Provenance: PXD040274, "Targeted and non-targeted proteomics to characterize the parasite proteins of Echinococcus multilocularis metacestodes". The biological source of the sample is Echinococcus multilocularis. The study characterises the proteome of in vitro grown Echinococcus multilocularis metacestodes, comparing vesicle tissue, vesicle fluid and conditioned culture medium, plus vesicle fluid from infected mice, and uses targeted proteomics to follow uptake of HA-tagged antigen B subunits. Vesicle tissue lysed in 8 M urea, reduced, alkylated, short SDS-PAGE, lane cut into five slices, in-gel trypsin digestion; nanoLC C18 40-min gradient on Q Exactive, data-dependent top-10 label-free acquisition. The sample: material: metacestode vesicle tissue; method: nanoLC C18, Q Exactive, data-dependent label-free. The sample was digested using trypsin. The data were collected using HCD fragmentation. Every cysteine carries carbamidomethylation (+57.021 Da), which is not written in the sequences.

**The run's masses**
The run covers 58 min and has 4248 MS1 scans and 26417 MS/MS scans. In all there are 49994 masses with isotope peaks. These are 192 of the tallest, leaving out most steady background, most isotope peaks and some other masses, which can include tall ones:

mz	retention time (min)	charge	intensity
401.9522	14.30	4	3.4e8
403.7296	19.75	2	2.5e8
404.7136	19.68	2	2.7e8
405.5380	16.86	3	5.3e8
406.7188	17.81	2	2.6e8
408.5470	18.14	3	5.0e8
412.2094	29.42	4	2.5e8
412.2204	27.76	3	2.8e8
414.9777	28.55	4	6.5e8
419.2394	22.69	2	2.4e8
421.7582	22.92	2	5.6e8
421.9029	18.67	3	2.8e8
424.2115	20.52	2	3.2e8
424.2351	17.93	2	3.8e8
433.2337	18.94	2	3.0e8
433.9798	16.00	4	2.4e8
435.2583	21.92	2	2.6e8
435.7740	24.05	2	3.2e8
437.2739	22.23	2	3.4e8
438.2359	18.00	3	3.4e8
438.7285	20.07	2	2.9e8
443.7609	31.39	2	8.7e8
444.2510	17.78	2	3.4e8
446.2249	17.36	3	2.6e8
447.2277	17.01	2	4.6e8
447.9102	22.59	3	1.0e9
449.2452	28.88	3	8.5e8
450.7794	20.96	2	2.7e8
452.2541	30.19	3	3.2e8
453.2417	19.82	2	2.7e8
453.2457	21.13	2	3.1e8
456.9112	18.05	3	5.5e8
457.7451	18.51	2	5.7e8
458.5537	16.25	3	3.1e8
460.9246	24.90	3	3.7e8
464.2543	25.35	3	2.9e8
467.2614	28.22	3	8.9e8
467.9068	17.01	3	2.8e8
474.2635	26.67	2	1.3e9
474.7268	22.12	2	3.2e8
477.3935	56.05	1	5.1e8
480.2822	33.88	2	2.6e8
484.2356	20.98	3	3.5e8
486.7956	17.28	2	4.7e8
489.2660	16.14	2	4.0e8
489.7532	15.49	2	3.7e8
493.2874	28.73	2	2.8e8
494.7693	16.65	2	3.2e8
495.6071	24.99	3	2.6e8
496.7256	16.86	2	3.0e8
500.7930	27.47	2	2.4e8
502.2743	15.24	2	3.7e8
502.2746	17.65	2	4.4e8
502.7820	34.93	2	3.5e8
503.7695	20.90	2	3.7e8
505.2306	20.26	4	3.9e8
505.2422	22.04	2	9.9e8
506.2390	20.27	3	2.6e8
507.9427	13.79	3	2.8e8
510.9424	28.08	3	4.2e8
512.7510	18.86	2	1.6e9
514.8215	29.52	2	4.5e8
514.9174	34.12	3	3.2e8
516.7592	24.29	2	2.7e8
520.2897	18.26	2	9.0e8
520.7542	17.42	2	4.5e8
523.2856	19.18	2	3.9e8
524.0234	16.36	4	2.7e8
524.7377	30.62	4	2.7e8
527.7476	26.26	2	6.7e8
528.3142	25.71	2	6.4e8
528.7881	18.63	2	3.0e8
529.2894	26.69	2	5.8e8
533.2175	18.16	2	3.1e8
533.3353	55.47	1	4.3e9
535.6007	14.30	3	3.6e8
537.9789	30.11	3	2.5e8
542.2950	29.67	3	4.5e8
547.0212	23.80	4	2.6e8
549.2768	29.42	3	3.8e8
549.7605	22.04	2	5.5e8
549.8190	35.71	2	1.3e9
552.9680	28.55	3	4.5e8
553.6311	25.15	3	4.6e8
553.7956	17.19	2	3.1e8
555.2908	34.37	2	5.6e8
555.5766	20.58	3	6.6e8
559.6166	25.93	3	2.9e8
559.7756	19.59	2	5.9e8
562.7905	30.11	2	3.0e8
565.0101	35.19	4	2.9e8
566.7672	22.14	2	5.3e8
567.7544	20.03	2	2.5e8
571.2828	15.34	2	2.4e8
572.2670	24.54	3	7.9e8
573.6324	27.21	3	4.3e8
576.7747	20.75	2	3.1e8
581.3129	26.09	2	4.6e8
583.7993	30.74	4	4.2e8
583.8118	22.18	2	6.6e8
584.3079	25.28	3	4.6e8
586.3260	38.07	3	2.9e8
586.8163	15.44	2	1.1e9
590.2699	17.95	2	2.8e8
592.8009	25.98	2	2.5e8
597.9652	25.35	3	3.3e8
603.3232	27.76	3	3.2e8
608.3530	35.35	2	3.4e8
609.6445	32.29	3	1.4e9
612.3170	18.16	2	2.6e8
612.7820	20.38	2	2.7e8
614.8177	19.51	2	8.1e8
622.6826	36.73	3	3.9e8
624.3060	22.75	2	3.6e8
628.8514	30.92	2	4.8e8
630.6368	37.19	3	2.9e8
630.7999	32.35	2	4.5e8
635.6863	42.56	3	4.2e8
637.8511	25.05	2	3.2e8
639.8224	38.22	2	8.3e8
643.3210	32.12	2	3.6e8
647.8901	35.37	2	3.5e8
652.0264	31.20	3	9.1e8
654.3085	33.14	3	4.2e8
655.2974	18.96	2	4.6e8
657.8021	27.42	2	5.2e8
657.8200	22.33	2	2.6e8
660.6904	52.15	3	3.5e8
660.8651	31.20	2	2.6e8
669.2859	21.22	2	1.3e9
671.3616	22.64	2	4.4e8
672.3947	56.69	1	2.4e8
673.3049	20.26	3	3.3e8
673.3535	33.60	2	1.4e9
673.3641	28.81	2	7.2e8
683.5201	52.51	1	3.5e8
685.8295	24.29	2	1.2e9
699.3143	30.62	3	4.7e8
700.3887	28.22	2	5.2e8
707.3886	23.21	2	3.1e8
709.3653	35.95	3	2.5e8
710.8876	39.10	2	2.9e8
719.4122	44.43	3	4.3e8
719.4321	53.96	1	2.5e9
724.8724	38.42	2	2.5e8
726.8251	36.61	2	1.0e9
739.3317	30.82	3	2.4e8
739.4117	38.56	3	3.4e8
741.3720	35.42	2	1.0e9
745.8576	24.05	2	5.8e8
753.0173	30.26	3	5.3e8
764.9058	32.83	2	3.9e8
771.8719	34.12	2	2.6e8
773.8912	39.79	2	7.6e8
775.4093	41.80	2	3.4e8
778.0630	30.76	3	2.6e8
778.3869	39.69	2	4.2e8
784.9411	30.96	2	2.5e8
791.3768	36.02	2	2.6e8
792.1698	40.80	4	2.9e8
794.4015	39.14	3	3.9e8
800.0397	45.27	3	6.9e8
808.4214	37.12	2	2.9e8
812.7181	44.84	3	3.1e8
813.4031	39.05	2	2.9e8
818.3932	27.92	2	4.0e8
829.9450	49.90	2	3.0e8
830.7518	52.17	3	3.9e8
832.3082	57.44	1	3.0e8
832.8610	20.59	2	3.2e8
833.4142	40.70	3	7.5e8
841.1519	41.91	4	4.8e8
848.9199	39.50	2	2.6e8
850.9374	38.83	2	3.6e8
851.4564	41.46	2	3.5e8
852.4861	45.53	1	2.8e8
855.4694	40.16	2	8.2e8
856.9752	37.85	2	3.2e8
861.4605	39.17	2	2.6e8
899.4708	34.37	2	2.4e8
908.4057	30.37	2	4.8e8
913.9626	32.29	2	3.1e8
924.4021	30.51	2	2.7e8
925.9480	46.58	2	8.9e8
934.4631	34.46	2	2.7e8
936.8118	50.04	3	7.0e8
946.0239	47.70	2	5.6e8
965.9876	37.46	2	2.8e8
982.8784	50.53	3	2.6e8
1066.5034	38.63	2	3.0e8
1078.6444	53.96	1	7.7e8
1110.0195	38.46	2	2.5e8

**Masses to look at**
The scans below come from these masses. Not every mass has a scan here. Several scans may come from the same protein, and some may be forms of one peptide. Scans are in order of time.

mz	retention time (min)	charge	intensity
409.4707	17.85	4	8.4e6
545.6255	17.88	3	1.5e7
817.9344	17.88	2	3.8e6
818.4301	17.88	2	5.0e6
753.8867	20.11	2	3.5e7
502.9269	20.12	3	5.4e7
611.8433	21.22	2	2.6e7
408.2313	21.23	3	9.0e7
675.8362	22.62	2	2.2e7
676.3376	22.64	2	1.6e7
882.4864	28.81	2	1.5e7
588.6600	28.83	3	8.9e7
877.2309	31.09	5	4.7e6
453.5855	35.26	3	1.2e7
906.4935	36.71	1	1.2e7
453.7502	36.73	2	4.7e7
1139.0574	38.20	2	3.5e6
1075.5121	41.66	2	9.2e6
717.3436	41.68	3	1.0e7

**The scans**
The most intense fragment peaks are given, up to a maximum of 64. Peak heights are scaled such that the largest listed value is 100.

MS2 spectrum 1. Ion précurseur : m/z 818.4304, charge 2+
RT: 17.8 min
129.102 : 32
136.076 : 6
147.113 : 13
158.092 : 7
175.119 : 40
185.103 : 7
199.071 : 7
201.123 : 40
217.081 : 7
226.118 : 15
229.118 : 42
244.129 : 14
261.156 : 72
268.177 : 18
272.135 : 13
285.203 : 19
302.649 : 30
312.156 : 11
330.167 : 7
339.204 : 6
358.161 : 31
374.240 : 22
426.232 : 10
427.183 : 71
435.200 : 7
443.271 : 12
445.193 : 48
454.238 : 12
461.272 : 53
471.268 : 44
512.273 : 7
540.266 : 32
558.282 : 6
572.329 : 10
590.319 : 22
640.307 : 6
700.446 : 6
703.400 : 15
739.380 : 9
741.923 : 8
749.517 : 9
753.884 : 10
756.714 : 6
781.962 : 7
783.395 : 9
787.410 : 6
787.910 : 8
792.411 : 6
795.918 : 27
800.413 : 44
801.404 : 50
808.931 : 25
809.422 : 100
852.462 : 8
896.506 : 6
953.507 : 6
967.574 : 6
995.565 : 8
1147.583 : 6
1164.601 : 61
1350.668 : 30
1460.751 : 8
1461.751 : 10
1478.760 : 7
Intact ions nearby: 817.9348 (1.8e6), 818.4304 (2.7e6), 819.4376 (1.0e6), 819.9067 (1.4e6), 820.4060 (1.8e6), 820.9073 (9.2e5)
Interpretation: KRGEPNTIVTSYNR as its M+1 isotope
Posterior probability: 90%
Peak identities: 175.119: y1; 640.307: y5; 739.380: y6; 852.462: y7; 953.507: y8; 1164.601: y10; 1350.668: y12; 753.884: y13++; 285.203: b2; 471.268: b4; 995.565: b9; 1460.751: b13; 158.092: y1-NH3; 272.135: y2-NH3; 435.200: y3-NH3; 1147.583: y10-NH3; 268.177: b2-NH3; 454.238: b4-NH3; 443.271: a4; 967.574: a9; 808.931: p-H2O++; 809.422: p-NH3++; 426.232: int. PNTI; 136.076: Imm-Y; 1461.751: b13 M+1

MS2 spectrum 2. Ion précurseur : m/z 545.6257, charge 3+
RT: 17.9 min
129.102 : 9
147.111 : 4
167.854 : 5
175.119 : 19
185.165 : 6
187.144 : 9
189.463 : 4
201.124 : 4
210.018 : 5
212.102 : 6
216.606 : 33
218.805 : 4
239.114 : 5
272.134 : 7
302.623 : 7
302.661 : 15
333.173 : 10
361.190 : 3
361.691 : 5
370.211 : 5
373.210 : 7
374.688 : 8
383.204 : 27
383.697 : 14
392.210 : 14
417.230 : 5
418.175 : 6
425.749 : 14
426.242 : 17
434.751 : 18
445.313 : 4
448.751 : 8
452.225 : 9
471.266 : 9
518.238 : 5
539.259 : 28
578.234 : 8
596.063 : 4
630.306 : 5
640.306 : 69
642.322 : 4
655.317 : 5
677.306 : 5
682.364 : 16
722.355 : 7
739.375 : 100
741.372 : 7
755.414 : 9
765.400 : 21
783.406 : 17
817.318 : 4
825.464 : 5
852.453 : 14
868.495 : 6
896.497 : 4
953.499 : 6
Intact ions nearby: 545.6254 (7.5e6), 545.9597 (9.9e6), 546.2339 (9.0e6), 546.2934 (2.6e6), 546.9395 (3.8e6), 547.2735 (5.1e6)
Interpretation: KRGEPNTIVTSYNR
Posterior probability: 99%
Peak identities: 175.119: y1; 452.225: y3; 539.259: y4; 640.306: y5; 739.375: y6; 852.453: y7; 953.499: y8; 471.266: b4; 682.364: b6; 783.406: b7; 392.210: b7++; 896.497: b8; 448.751: b8++; 272.134: y2-NH3; 722.355: y6-NH3; 361.190: y6-H2O++; 333.173: b6-NH3++; 765.400: b7-H2O; 383.204: b7-H2O++; 383.697: b7-NH3++; 755.414: a7; 868.495: a8; 201.124: int. VT; 212.102: int. PN

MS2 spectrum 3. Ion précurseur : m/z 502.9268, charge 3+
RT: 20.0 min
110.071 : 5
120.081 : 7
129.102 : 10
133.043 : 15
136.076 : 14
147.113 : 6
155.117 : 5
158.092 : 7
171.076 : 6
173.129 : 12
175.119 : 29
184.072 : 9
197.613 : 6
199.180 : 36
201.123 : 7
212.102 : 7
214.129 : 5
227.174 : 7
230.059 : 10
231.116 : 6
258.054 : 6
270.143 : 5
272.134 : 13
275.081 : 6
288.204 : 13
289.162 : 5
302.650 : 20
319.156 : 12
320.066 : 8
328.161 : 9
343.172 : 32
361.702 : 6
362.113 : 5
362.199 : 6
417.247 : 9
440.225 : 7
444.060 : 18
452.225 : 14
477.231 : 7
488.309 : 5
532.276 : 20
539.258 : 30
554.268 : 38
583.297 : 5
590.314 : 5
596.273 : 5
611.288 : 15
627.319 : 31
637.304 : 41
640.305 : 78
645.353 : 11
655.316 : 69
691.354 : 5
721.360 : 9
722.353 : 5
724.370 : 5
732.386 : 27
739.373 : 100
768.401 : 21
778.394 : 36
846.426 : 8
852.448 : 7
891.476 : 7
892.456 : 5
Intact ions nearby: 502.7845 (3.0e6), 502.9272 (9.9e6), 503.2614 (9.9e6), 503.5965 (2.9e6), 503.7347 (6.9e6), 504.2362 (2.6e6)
Against scan 2, the neutral mass is about 128.10 Da lighter. The peaks in common include that scan's y1, y3, y4, y5 and y6. Moved by the same mass, divided by the ion's charge: scan 2's b4 to 343.172 (b3 here), b6 to 554.268 (b5 here), b7 to 655.316 (b6 here), b7++ to 328.161 (b6++ here), b8 to 768.401 (b7 here).
Interpretation: RGEPNTIVTSYNR
Posterior probability: 99%
Peak identities: 175.119: y1; 289.162: y2; 452.225: y3; 539.258: y4; 640.305: y5; 739.373: y6; 214.129: b2; 343.172: b3; 440.225: b4; 554.268: b5; 655.316: b6; 328.161: b6++; 768.401: b7; 158.092: y1-NH3; 272.134: y2-NH3; 721.360: y6-H2O; 722.353: y6-NH3; 212.102: b4-NH3++; 637.304: b6-H2O; 319.156: b6-H2O++; 627.319: a6; 173.129: int. VT-CO; 201.123: int. VT; 136.076: Imm-Y
Probable co-eluting peptide: ILSTLDQSK (2+), giving 147.113: y1; 227.174: b2; 477.231: y4; 590.314: y5; 778.394: y7; 891.476: y8

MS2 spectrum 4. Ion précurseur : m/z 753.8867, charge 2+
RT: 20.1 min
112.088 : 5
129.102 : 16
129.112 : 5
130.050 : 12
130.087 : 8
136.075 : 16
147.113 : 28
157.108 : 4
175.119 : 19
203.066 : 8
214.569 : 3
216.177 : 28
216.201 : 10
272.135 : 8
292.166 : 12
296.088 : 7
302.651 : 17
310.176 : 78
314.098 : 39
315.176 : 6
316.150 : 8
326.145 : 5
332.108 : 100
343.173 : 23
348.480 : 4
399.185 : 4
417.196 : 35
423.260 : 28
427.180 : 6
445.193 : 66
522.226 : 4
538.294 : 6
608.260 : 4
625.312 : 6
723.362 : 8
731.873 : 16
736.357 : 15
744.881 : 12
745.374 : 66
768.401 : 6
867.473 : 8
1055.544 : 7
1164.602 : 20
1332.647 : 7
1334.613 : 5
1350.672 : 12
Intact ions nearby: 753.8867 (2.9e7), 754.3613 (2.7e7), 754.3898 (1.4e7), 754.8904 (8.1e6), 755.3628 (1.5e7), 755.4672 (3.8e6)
Same neutral mass as scan 3, in a different charge state and at about the same time. The peaks in common include scan 3's b3, b7 and y1.
Interpretation: RGEPNTIVTSYNR
Posterior probability: 99%
Peak identities: 175.119: y1; 1164.602: y10; 1350.672: y12; 343.173: b3; 768.401: b7; 867.473: b8; 1055.544: b10; 1332.647: b12; 157.108: y1-H2O; 272.135: y2-NH3; 522.226: y4-NH3; 326.145: b3-NH3; 129.112: a1; 315.176: a3; 744.881: p-H2O++; 745.374: p-NH3++; 112.088: Imm-R-NH3; 136.075: Imm-Y

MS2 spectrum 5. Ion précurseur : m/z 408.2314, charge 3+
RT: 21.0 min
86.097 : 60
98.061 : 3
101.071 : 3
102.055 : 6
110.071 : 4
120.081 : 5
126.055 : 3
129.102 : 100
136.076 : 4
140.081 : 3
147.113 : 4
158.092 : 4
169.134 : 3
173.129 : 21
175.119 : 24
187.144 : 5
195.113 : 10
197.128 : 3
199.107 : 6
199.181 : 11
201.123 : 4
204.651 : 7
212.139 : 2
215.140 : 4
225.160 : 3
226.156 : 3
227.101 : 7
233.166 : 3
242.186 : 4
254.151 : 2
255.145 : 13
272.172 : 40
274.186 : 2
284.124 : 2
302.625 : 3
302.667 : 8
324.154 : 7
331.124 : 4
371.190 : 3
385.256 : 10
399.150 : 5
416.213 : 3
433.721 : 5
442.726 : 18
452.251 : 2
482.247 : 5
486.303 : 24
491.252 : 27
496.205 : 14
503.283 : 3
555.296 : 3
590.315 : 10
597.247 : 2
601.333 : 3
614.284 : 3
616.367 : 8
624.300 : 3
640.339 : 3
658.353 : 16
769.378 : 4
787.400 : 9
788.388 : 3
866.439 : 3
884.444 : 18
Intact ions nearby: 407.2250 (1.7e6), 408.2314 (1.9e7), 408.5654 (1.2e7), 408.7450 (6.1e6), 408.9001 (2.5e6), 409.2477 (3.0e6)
Interpretation: LKPPEGDTLPR
Posterior probability: 99%
Peak identities: 175.119: y1; 272.172: y2; 385.256: y3; 486.303: y4; 601.333: y5; 658.353: y6; 787.400: y7; 884.444: y8; 442.726: y8++; 491.252: y9++; 555.296: y10++; 242.186: b2; 158.092: y1-NH3; 255.145: y2-NH3; 640.339: y6-H2O; 769.378: y7-H2O; 866.439: y8-H2O; 433.721: y8-H2O++; 482.247: y9-H2O++; 225.160: b2-NH3; 187.144: int. TL-CO; 195.113: int. PP; 197.128: int. TL-H2O; 199.107: int. PE-CO; 215.140: int. TL; 226.156: int. KP; 227.101: int. PE; 284.124: int. PEG; 324.154: int. PPE; 399.150: int. PEGD; 452.251: int. KPPE; 496.205: int. PPEGD; 597.247: int. PPEGDT; 86.097: Imm-L/I; 102.055: Imm-E

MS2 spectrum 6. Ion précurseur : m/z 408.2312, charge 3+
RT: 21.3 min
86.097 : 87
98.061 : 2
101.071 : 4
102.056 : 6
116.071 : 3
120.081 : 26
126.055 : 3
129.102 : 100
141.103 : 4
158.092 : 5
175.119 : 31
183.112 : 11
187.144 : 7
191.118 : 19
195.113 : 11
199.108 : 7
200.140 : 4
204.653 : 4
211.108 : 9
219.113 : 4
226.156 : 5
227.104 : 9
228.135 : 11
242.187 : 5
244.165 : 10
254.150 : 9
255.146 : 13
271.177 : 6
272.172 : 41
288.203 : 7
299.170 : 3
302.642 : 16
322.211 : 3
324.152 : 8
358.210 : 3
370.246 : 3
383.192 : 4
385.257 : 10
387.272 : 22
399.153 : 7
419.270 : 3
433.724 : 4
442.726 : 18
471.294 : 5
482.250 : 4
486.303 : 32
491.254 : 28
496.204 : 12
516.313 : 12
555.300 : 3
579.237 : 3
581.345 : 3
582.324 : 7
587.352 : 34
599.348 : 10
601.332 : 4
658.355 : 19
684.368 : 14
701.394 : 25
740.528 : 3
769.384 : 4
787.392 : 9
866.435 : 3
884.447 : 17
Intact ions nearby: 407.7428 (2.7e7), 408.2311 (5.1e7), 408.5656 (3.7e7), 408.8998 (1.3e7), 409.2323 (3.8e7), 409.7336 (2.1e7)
The same precursor as scan 5 and at about the same time. Recurring here: scan 5's y4, y5, y6, y7, y8, y8++, y9++ and y10++.
Interpretation: LKPPEGDTLPR
Posterior probability: 99%
Peak identities: 175.119: y1; 272.172: y2; 385.257: y3; 486.303: y4; 601.332: y5; 658.355: y6; 787.392: y7; 884.447: y8; 442.726: y8++; 491.254: y9++; 555.300: y10++; 242.187: b2; 158.092: y1-NH3; 255.146: y2-NH3; 769.384: y7-H2O; 866.435: y8-H2O; 433.724: y8-H2O++; 482.250: y9-H2O++; 322.211: b3-NH3; 419.270: b4-NH3; 195.113: int. PP; 199.108: int. PE-CO; 226.156: int. KP; 227.104: int. PE; 399.153: int. PEGD; 496.204: int. PPEGD; 86.097: Imm-L/I; 102.056: Imm-E

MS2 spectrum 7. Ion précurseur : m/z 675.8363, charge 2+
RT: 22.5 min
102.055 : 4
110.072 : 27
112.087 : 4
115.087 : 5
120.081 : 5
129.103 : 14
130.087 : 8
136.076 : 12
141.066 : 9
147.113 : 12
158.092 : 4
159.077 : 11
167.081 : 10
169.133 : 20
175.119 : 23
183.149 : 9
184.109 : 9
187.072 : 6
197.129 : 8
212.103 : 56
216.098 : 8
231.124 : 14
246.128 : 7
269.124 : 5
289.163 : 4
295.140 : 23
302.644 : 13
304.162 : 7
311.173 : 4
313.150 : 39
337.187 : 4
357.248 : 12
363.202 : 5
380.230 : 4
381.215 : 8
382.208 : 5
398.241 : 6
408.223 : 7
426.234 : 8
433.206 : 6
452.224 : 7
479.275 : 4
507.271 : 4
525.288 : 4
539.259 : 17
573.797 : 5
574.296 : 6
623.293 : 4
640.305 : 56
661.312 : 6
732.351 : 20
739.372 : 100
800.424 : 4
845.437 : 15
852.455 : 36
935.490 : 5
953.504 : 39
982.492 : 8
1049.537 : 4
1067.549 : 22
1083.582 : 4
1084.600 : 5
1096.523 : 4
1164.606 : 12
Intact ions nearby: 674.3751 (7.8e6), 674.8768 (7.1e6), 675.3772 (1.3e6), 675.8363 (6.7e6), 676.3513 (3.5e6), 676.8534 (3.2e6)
Against scan 3, this peptide measures about 156.10 Da lighter. The peaks in common include scan 3's y1, y2, y3, y4, y5 and y6. Shifted by that mass: that scan's b3 to 187.072 (b2 here).
Interpretation: GEPNTIVTSYNR
Posterior probability: 99%
Peak identities: 175.119: y1; 289.163: y2; 452.224: y3; 539.259: y4; 640.305: y5; 739.372: y6; 852.455: y7; 953.504: y8; 1067.549: y9; 1164.606: y10; 187.072: b2; 158.092: y1-NH3; 935.490: y8-H2O; 1049.537: y9-H2O; 573.797: y10-H2O++; 574.296: y10-NH3++; 159.077: a2; 184.109: int. PN-CO; 212.103: int. PN; 216.098: int. NT; 295.140: int. PNT-H2O; 313.150: int. PNT; 426.234: int. PNTI; 102.055: Imm-E; 112.087: Imm-R-NH3; 136.076: Imm-Y

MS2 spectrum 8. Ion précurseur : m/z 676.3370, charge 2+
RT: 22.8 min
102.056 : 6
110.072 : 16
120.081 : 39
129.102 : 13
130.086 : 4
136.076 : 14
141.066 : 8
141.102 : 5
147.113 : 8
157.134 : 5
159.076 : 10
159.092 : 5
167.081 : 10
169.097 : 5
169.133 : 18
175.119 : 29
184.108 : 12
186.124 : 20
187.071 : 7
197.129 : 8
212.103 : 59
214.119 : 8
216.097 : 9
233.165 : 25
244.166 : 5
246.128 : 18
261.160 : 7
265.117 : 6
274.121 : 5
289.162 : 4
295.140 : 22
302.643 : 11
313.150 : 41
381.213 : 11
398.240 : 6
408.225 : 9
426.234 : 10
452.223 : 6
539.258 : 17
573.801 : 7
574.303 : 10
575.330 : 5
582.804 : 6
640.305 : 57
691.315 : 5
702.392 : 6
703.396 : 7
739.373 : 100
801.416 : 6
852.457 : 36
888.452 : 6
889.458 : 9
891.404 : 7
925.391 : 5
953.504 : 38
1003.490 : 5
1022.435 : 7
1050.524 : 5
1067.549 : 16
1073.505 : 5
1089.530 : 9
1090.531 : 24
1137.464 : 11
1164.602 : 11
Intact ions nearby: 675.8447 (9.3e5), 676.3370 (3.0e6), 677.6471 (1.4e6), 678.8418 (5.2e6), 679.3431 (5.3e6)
Interpretation: GEPNTIVTSYNR as its M+1 isotope
Posterior probability: 99%
Peak identities: 175.119: y1; 289.162: y2; 452.223: y3; 539.258: y4; 640.305: y5; 739.373: y6; 852.457: y7; 953.504: y8; 1067.549: y9; 1164.602: y10; 582.804: y10++; 187.071: b2; 1050.524: y9-NH3; 573.801: y10-H2O++; 159.076: a2; 295.140: int. PNT-H2O; 313.150: int. PNT; 426.234: int. PNTI; 102.056: Imm-E; 136.076: Imm-Y; 574.303: y10-H2O++ M+1

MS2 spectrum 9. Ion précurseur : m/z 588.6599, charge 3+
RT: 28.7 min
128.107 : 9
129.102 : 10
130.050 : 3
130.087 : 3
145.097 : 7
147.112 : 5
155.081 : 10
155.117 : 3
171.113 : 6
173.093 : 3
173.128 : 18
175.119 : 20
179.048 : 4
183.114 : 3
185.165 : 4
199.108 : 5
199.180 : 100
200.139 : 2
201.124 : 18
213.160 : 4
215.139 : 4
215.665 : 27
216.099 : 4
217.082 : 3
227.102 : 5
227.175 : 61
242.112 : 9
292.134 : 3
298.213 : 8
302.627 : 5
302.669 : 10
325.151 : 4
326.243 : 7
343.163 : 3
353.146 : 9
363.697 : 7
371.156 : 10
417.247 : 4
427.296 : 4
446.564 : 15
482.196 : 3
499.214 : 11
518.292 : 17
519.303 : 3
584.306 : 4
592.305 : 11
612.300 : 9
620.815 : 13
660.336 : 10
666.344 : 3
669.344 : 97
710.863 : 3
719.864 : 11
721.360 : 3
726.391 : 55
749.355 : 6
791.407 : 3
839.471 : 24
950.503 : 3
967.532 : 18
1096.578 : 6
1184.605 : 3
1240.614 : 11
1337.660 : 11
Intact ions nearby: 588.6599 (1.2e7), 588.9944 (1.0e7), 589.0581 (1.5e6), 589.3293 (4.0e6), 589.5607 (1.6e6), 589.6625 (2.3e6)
Interpretation: LIVTPGSEQIHATIER
Posterior probability: 99%
Peak identities: 175.119: y1; 417.247: y3; 518.292: y4; 726.391: y6; 363.697: y6++; 839.471: y7; 967.532: y8; 1096.578: y9; 592.305: y10++; 1240.614: y11; 620.815: y11++; 1337.660: y12; 669.344: y12++; 719.864: y13++; 227.175: b2; 326.243: b3; 427.296: b4; 950.503: y8-NH3; 612.300: y11-NH3++; 660.336: y12-H2O++; 710.863: y13-H2O++; 199.180: a2; 145.097: int. AT-CO; 155.081: int. PG; 171.113: int. TP-CO; 173.093: int. AT; 173.128: int. VT-CO; 183.114: int. VT-H2O; 185.165: int. IV-CO; 199.108: int. TP; 201.124: int. VT; 213.160: int. IV; 215.139: int. TI; 217.082: int. SE; 242.112: int. PGS; 343.163: int. TPGS; 371.156: int. PGSE; 499.214: int. PGSEQ

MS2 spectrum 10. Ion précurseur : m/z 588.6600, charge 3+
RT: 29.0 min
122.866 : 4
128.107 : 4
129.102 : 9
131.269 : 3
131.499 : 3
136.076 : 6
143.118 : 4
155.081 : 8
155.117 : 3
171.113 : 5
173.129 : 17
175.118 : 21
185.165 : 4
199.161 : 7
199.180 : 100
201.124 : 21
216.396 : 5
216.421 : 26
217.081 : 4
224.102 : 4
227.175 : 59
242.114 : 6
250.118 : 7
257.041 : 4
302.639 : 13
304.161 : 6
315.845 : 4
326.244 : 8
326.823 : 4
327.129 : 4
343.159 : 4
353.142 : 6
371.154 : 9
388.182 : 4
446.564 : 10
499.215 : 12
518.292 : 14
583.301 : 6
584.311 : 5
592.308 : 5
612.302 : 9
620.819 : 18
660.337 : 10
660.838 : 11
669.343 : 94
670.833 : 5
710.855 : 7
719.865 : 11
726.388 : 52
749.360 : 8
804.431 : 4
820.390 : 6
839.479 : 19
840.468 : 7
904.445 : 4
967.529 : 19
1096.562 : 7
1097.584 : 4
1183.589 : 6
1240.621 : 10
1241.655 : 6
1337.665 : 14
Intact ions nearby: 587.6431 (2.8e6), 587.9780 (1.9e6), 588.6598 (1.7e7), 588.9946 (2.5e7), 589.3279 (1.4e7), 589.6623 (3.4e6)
Same precursor as scan 9 and at about the same time. Recurring here: that scan's y8, y9, y10++, y11, y11++, y12, y12++ and y13++.
Interpretation: LIVTPGSEQIHATIER
Posterior probability: 99%
Peak identities: 175.118: y1; 304.161: y2; 518.292: y4; 726.388: y6; 839.479: y7; 967.529: y8; 1096.562: y9; 1183.589: y10; 592.308: y10++; 1240.621: y11; 620.819: y11++; 1337.665: y12; 669.343: y12++; 719.865: y13++; 227.175: b2; 326.244: b3; 583.301: y10-H2O++; 612.302: y11-NH3++; 660.337: y12-H2O++; 660.838: y12-NH3++; 710.855: y13-H2O++; 199.180: a2; 155.081: int. PG; 173.129: int. VT-CO; 201.124: int. VT; 217.081: int. SE; 224.102: int. PGS-H2O; 242.114: int. PGS; 343.159: int. TPGS; 371.154: int. PGSE; 499.215: int. PGSEQ

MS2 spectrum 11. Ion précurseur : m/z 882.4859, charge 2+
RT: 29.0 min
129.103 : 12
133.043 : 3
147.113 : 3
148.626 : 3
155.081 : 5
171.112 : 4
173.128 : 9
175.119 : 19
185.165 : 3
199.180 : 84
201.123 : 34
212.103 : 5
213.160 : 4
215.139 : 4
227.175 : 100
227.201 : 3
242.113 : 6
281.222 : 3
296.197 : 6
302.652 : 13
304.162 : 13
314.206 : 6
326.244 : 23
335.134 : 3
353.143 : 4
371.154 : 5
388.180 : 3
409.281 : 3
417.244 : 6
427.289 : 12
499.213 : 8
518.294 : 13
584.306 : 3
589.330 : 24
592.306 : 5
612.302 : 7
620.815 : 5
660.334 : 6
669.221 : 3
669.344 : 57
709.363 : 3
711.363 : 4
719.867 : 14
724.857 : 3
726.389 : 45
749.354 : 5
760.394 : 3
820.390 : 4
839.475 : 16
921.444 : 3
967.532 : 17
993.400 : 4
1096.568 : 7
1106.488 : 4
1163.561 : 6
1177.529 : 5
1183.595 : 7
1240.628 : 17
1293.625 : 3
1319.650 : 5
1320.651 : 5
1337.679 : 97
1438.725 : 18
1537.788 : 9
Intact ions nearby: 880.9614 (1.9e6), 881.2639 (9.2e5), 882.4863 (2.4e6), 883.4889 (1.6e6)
Same neutral mass as scan 9, in a different charge state and at about the same time. Shared peaks include that scan's y8, y9, y10++, y11, y11++, y12, y12++ and y13++.
Interpretation: LIVTPGSEQIHATIER
Posterior probability: 99%
Peak identities: 175.119: y1; 304.162: y2; 417.244: y3; 518.294: y4; 589.330: y5; 726.389: y6; 839.475: y7; 967.532: y8; 1096.568: y9; 1183.595: y10; 592.306: y10++; 1240.628: y11; 620.815: y11++; 1337.679: y12; 669.344: y12++; 1438.725: y13; 719.867: y13++; 1537.788: y14; 227.175: b2; 326.244: b3; 427.289: b4; 709.363: y6-NH3; 612.302: y11-NH3++; 1320.651: y12-NH3; 660.334: y12-H2O++; 760.394: y14-H2O++; 409.281: b4-H2O; 199.180: a2; 155.081: int. PG; 173.128: int. VT-CO; 185.165: int. IV-CO; 201.123: int. VT; 213.160: int. IV; 215.139: int. TI; 242.113: int. PGS; 296.197: int. IVT-H2O; 314.206: int. IVT; 371.154: int. PGSE; 499.213: int. PGSEQ

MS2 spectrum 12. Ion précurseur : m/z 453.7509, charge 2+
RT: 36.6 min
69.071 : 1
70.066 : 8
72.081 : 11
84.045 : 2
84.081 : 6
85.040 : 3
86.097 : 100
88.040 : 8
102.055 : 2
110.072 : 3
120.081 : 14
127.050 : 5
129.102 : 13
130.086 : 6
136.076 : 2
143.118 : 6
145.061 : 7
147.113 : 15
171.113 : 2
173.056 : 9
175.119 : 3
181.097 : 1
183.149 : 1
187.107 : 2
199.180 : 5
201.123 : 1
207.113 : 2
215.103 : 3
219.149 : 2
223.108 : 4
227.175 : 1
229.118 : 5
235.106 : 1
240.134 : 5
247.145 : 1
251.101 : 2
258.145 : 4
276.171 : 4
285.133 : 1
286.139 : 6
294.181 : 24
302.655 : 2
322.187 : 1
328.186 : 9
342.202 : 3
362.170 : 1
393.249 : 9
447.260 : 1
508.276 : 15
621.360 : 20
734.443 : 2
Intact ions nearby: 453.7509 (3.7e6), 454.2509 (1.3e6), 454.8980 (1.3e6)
Interpretation: DGLIDVFK
Posterior probability: 99%
Peak identities: 147.113: y1; 294.181: y2; 393.249: y3; 508.276: y4; 621.360: y5; 734.443: y6; 173.056: b2; 286.139: b3; 129.102: y1-H2O; 130.086: y1-NH3; 276.171: y2-H2O; 88.040: a1; 145.061: a2; 258.145: a3; 143.118: int. GL-CO; 171.113: int. GL; 187.107: int. DV-CO; 199.180: int. LI-CO; 201.123: int. ID-CO; 215.103: int. DV; 219.149: int. VF-CO; 227.175: int. LI; 229.118: int. ID; 247.145: int. VF; 328.186: int. IDV; 342.202: int. LID; 362.170: int. DVF; 72.081: Imm-V; 84.081: Imm-K-NH3; 86.097: Imm-L/I; 120.081: Imm-F

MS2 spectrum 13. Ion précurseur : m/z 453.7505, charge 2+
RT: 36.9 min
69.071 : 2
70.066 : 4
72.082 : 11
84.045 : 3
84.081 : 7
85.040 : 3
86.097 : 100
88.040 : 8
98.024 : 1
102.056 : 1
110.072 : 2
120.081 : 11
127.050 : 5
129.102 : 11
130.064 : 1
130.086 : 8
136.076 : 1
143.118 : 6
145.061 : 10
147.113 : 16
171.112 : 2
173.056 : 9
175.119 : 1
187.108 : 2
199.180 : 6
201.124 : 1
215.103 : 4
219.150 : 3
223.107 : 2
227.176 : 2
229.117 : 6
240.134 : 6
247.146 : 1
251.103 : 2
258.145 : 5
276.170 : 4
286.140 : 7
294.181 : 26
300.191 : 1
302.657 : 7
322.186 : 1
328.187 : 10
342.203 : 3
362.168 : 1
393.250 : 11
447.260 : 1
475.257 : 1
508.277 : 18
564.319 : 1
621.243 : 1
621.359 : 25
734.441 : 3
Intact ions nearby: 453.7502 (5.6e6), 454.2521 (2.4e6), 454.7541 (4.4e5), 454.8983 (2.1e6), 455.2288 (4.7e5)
Same precursor as scan 12 and at about the same time. The peaks in common include scan 12's b2, b3, y1, y2, y3, y4, y5 and y6.
Interpretation: DGLIDVFK
Posterior probability: 99%
Peak identities: 147.113: y1; 294.181: y2; 393.250: y3; 508.277: y4; 621.359: y5; 734.441: y6; 173.056: b2; 286.140: b3; 129.102: y1-H2O; 130.086: y1-NH3; 276.170: y2-H2O; 88.040: a1; 145.061: a2; 258.145: a3; 143.118: int. GL-CO; 171.112: int. GL; 187.108: int. DV-CO; 199.180: int. LI-CO; 201.124: int. ID-CO; 215.103: int. DV; 219.150: int. VF-CO; 227.176: int. LI; 229.117: int. ID; 247.146: int. VF; 328.187: int. IDV; 342.203: int. LID; 362.168: int. DVF; 475.257: int. IDVF; 72.082: Imm-V; 84.081: Imm-K-NH3; 86.097: Imm-L/I; 120.081: Imm-F

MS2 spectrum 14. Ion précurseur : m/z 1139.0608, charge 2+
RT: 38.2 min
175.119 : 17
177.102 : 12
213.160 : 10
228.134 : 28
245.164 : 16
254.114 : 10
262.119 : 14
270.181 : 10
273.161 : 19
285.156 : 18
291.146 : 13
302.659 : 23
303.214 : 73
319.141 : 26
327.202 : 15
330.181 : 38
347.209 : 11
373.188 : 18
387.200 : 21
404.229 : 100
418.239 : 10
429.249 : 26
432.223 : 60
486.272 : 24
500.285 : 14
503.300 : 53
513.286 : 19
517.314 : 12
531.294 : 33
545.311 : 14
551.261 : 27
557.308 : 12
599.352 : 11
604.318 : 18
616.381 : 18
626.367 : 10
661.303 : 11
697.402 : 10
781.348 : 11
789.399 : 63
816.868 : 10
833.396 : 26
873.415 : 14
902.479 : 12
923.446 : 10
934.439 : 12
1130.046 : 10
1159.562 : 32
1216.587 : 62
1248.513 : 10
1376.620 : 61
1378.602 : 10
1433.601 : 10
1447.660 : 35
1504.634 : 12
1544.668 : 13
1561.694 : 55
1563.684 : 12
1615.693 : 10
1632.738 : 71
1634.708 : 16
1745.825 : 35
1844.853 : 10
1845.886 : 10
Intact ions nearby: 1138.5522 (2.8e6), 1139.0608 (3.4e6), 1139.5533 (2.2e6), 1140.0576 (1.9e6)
Interpretation: GFGGLVLANACGPCIGQWDRK as its M+1 isotope
Posterior probability: 99%
Peak identities: 303.214: y2; 418.239: y3; 604.318: y4; 789.399: y6; 902.479: y7; 1159.562: y9; 1216.587: y10; 1376.620: y11; 1447.660: y12; 1561.694: y13; 781.348: y13++; 1632.738: y14; 816.868: y14++; 1745.825: y15; 873.415: y15++; 262.119: b3; 319.141: b4; 432.223: b5; 531.294: b6; 1544.668: y13-NH3; 1615.693: y14-NH3; 513.286: b6-H2O; 626.367: b7-H2O; 697.402: b8-H2O; 177.102: a2; 291.146: a4; 404.229: a5; 503.300: a6; 1130.046: p-NH3++; 213.160: int. LV; 228.134: int. GGL; 270.181: int. GLV; 327.202: int. GGLV

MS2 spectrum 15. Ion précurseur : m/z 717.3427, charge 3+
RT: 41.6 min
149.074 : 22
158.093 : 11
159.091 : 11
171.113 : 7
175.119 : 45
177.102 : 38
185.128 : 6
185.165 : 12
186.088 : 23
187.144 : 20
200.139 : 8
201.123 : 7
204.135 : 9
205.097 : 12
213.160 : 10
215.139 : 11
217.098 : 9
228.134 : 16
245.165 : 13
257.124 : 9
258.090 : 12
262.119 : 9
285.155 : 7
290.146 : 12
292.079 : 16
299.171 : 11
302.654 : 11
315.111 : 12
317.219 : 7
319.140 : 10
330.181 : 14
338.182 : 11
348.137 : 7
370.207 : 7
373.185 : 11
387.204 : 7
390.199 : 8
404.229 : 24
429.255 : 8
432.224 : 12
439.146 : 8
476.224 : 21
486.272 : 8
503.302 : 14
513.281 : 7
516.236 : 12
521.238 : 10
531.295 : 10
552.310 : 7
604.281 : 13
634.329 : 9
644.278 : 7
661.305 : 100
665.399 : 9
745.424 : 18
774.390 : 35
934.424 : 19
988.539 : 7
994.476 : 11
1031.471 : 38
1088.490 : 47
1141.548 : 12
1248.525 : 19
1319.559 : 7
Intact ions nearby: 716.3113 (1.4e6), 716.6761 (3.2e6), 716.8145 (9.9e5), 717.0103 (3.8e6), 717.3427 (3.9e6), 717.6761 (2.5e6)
Interpretation: GFGGLVLANACGPCIGQWDR as its M+2 isotope
Posterior probability: 95%
Peak identities: 175.119: y1; 290.146: y2; 476.224: y3; 604.281: y4; 661.305: y5; 774.390: y6; 934.424: y7; 1031.471: y8; 516.236: y8++; 1088.490: y9; 1248.525: y10; 1319.559: y11; 205.097: b2; 262.119: b3; 319.140: b4; 432.224: b5; 531.295: b6; 158.093: y1-NH3; 644.278: y5-NH3; 513.281: b6-H2O; 177.102: a2; 404.229: a5; 171.113: int. GL; 185.128: int. LA; 185.165: int. LV-CO; 186.088: int. AN; 213.160: int. LV; 228.134: int. GGL; 257.124: int. ANA; 258.090: int. PC; 299.171: int. LAN; 315.111: int. CGP; 370.207: int. LANA; 159.091: Imm-W

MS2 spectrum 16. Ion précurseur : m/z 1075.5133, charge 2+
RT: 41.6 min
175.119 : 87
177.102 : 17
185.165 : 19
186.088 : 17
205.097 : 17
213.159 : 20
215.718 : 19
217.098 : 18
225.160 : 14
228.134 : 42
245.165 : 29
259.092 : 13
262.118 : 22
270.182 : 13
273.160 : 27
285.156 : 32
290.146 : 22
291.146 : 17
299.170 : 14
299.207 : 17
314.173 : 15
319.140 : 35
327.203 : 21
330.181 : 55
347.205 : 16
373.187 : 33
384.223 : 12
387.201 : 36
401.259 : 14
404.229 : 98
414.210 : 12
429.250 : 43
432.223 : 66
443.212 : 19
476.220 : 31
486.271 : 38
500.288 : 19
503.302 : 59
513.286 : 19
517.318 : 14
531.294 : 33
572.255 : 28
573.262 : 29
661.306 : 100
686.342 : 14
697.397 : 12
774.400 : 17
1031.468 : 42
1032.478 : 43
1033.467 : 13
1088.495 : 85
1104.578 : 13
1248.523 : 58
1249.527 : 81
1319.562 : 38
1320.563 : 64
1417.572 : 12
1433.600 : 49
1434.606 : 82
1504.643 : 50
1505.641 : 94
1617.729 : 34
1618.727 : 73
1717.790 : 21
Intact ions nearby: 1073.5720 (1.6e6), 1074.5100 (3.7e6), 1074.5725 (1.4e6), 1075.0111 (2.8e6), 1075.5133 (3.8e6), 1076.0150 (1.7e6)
Interpretation: GFGGLVLANACGPCIGQWDR as its M+2 isotope
Posterior probability: 99%
Peak identities: 175.119: y1; 290.146: y2; 476.220: y3; 661.306: y5; 1031.468: y8; 1088.495: y9; 1248.523: y10; 1319.562: y11; 1433.600: y12; 1504.643: y13; 1617.729: y14; 205.097: b2; 262.118: b3; 319.140: b4; 432.223: b5; 531.294: b6; 414.210: b5-H2O; 513.286: b6-H2O; 697.397: b8-H2O; 177.102: a2; 291.146: a4; 404.229: a5; 503.302: a6; 228.134: int. GGL; 270.182: int. GLV; 299.170: int. LAN; 327.203: int. GGLV; 1032.478: y8 M+1; 1249.527: y10 M+1; 1320.563: y11 M+1; 1434.606: y12 M+1; 1505.641: y13 M+1; 1618.727: y14 M+1

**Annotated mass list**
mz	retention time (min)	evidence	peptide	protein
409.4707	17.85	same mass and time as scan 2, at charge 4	KRGEPNTIVTSYNR	Aconitate hydratase, mitochondrial (A0A087VZY6)
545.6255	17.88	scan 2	KRGEPNTIVTSYNR	Aconitate hydratase, mitochondrial (A0A087VZY6)
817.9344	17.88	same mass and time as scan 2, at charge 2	KRGEPNTIVTSYNR	Aconitate hydratase, mitochondrial (A0A087VZY6)
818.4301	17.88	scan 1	KRGEPNTIVTSYNR as its M+1 isotope	Aconitate hydratase, mitochondrial (A0A087VZY6)
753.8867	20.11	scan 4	RGEPNTIVTSYNR	Aconitate hydratase, mitochondrial (A0A087VZY6)
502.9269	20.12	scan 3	RGEPNTIVTSYNR	Aconitate hydratase, mitochondrial (A0A087VZY6)
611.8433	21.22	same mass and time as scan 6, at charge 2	LKPPEGDTLPR	Aconitate hydratase, mitochondrial (A0A087VZY6)
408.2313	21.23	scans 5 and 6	LKPPEGDTLPR	Aconitate hydratase, mitochondrial (A0A087VZY6)
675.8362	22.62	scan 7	GEPNTIVTSYNR	Aconitate hydratase, mitochondrial (A0A087VZY6)
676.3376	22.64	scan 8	GEPNTIVTSYNR as its M+1 isotope	Aconitate hydratase, mitochondrial (A0A087VZY6)
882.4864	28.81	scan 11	LIVTPGSEQIHATIER	Aconitate hydratase, mitochondrial (A0A087VZY6)
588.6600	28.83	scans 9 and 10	LIVTPGSEQIHATIER	Aconitate hydratase, mitochondrial (A0A087VZY6)
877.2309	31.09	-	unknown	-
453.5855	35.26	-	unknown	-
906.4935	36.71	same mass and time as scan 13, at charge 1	DGLIDVFK	Aconitate hydratase, mitochondrial (A0A087VZY6)
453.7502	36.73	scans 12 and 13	DGLIDVFK	Aconitate hydratase, mitochondrial (A0A087VZY6)
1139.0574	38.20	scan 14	GFGGLVLANACGPCIGQWDRK as its M+1 isotope	Aconitate hydratase, mitochondrial (A0A087VZY6)
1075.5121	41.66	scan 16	GFGGLVLANACGPCIGQWDR as its M+2 isotope	Aconitate hydratase, mitochondrial (A0A087VZY6)
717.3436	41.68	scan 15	GFGGLVLANACGPCIGQWDR as its M+2 isotope	Aconitate hydratase, mitochondrial (A0A087VZY6)

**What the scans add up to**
- Scans 1, 2, 3, 4, 5, 6, 7, 8, 9, 10, 11, 12, 13, 14, 15 and 16: 8 peptides of Aconitate hydratase, mitochondrial (EmuJ_000158800, A0A087VZY6). These scans cover residues 412-456, 459-472 and 522-532 of its 781 residues.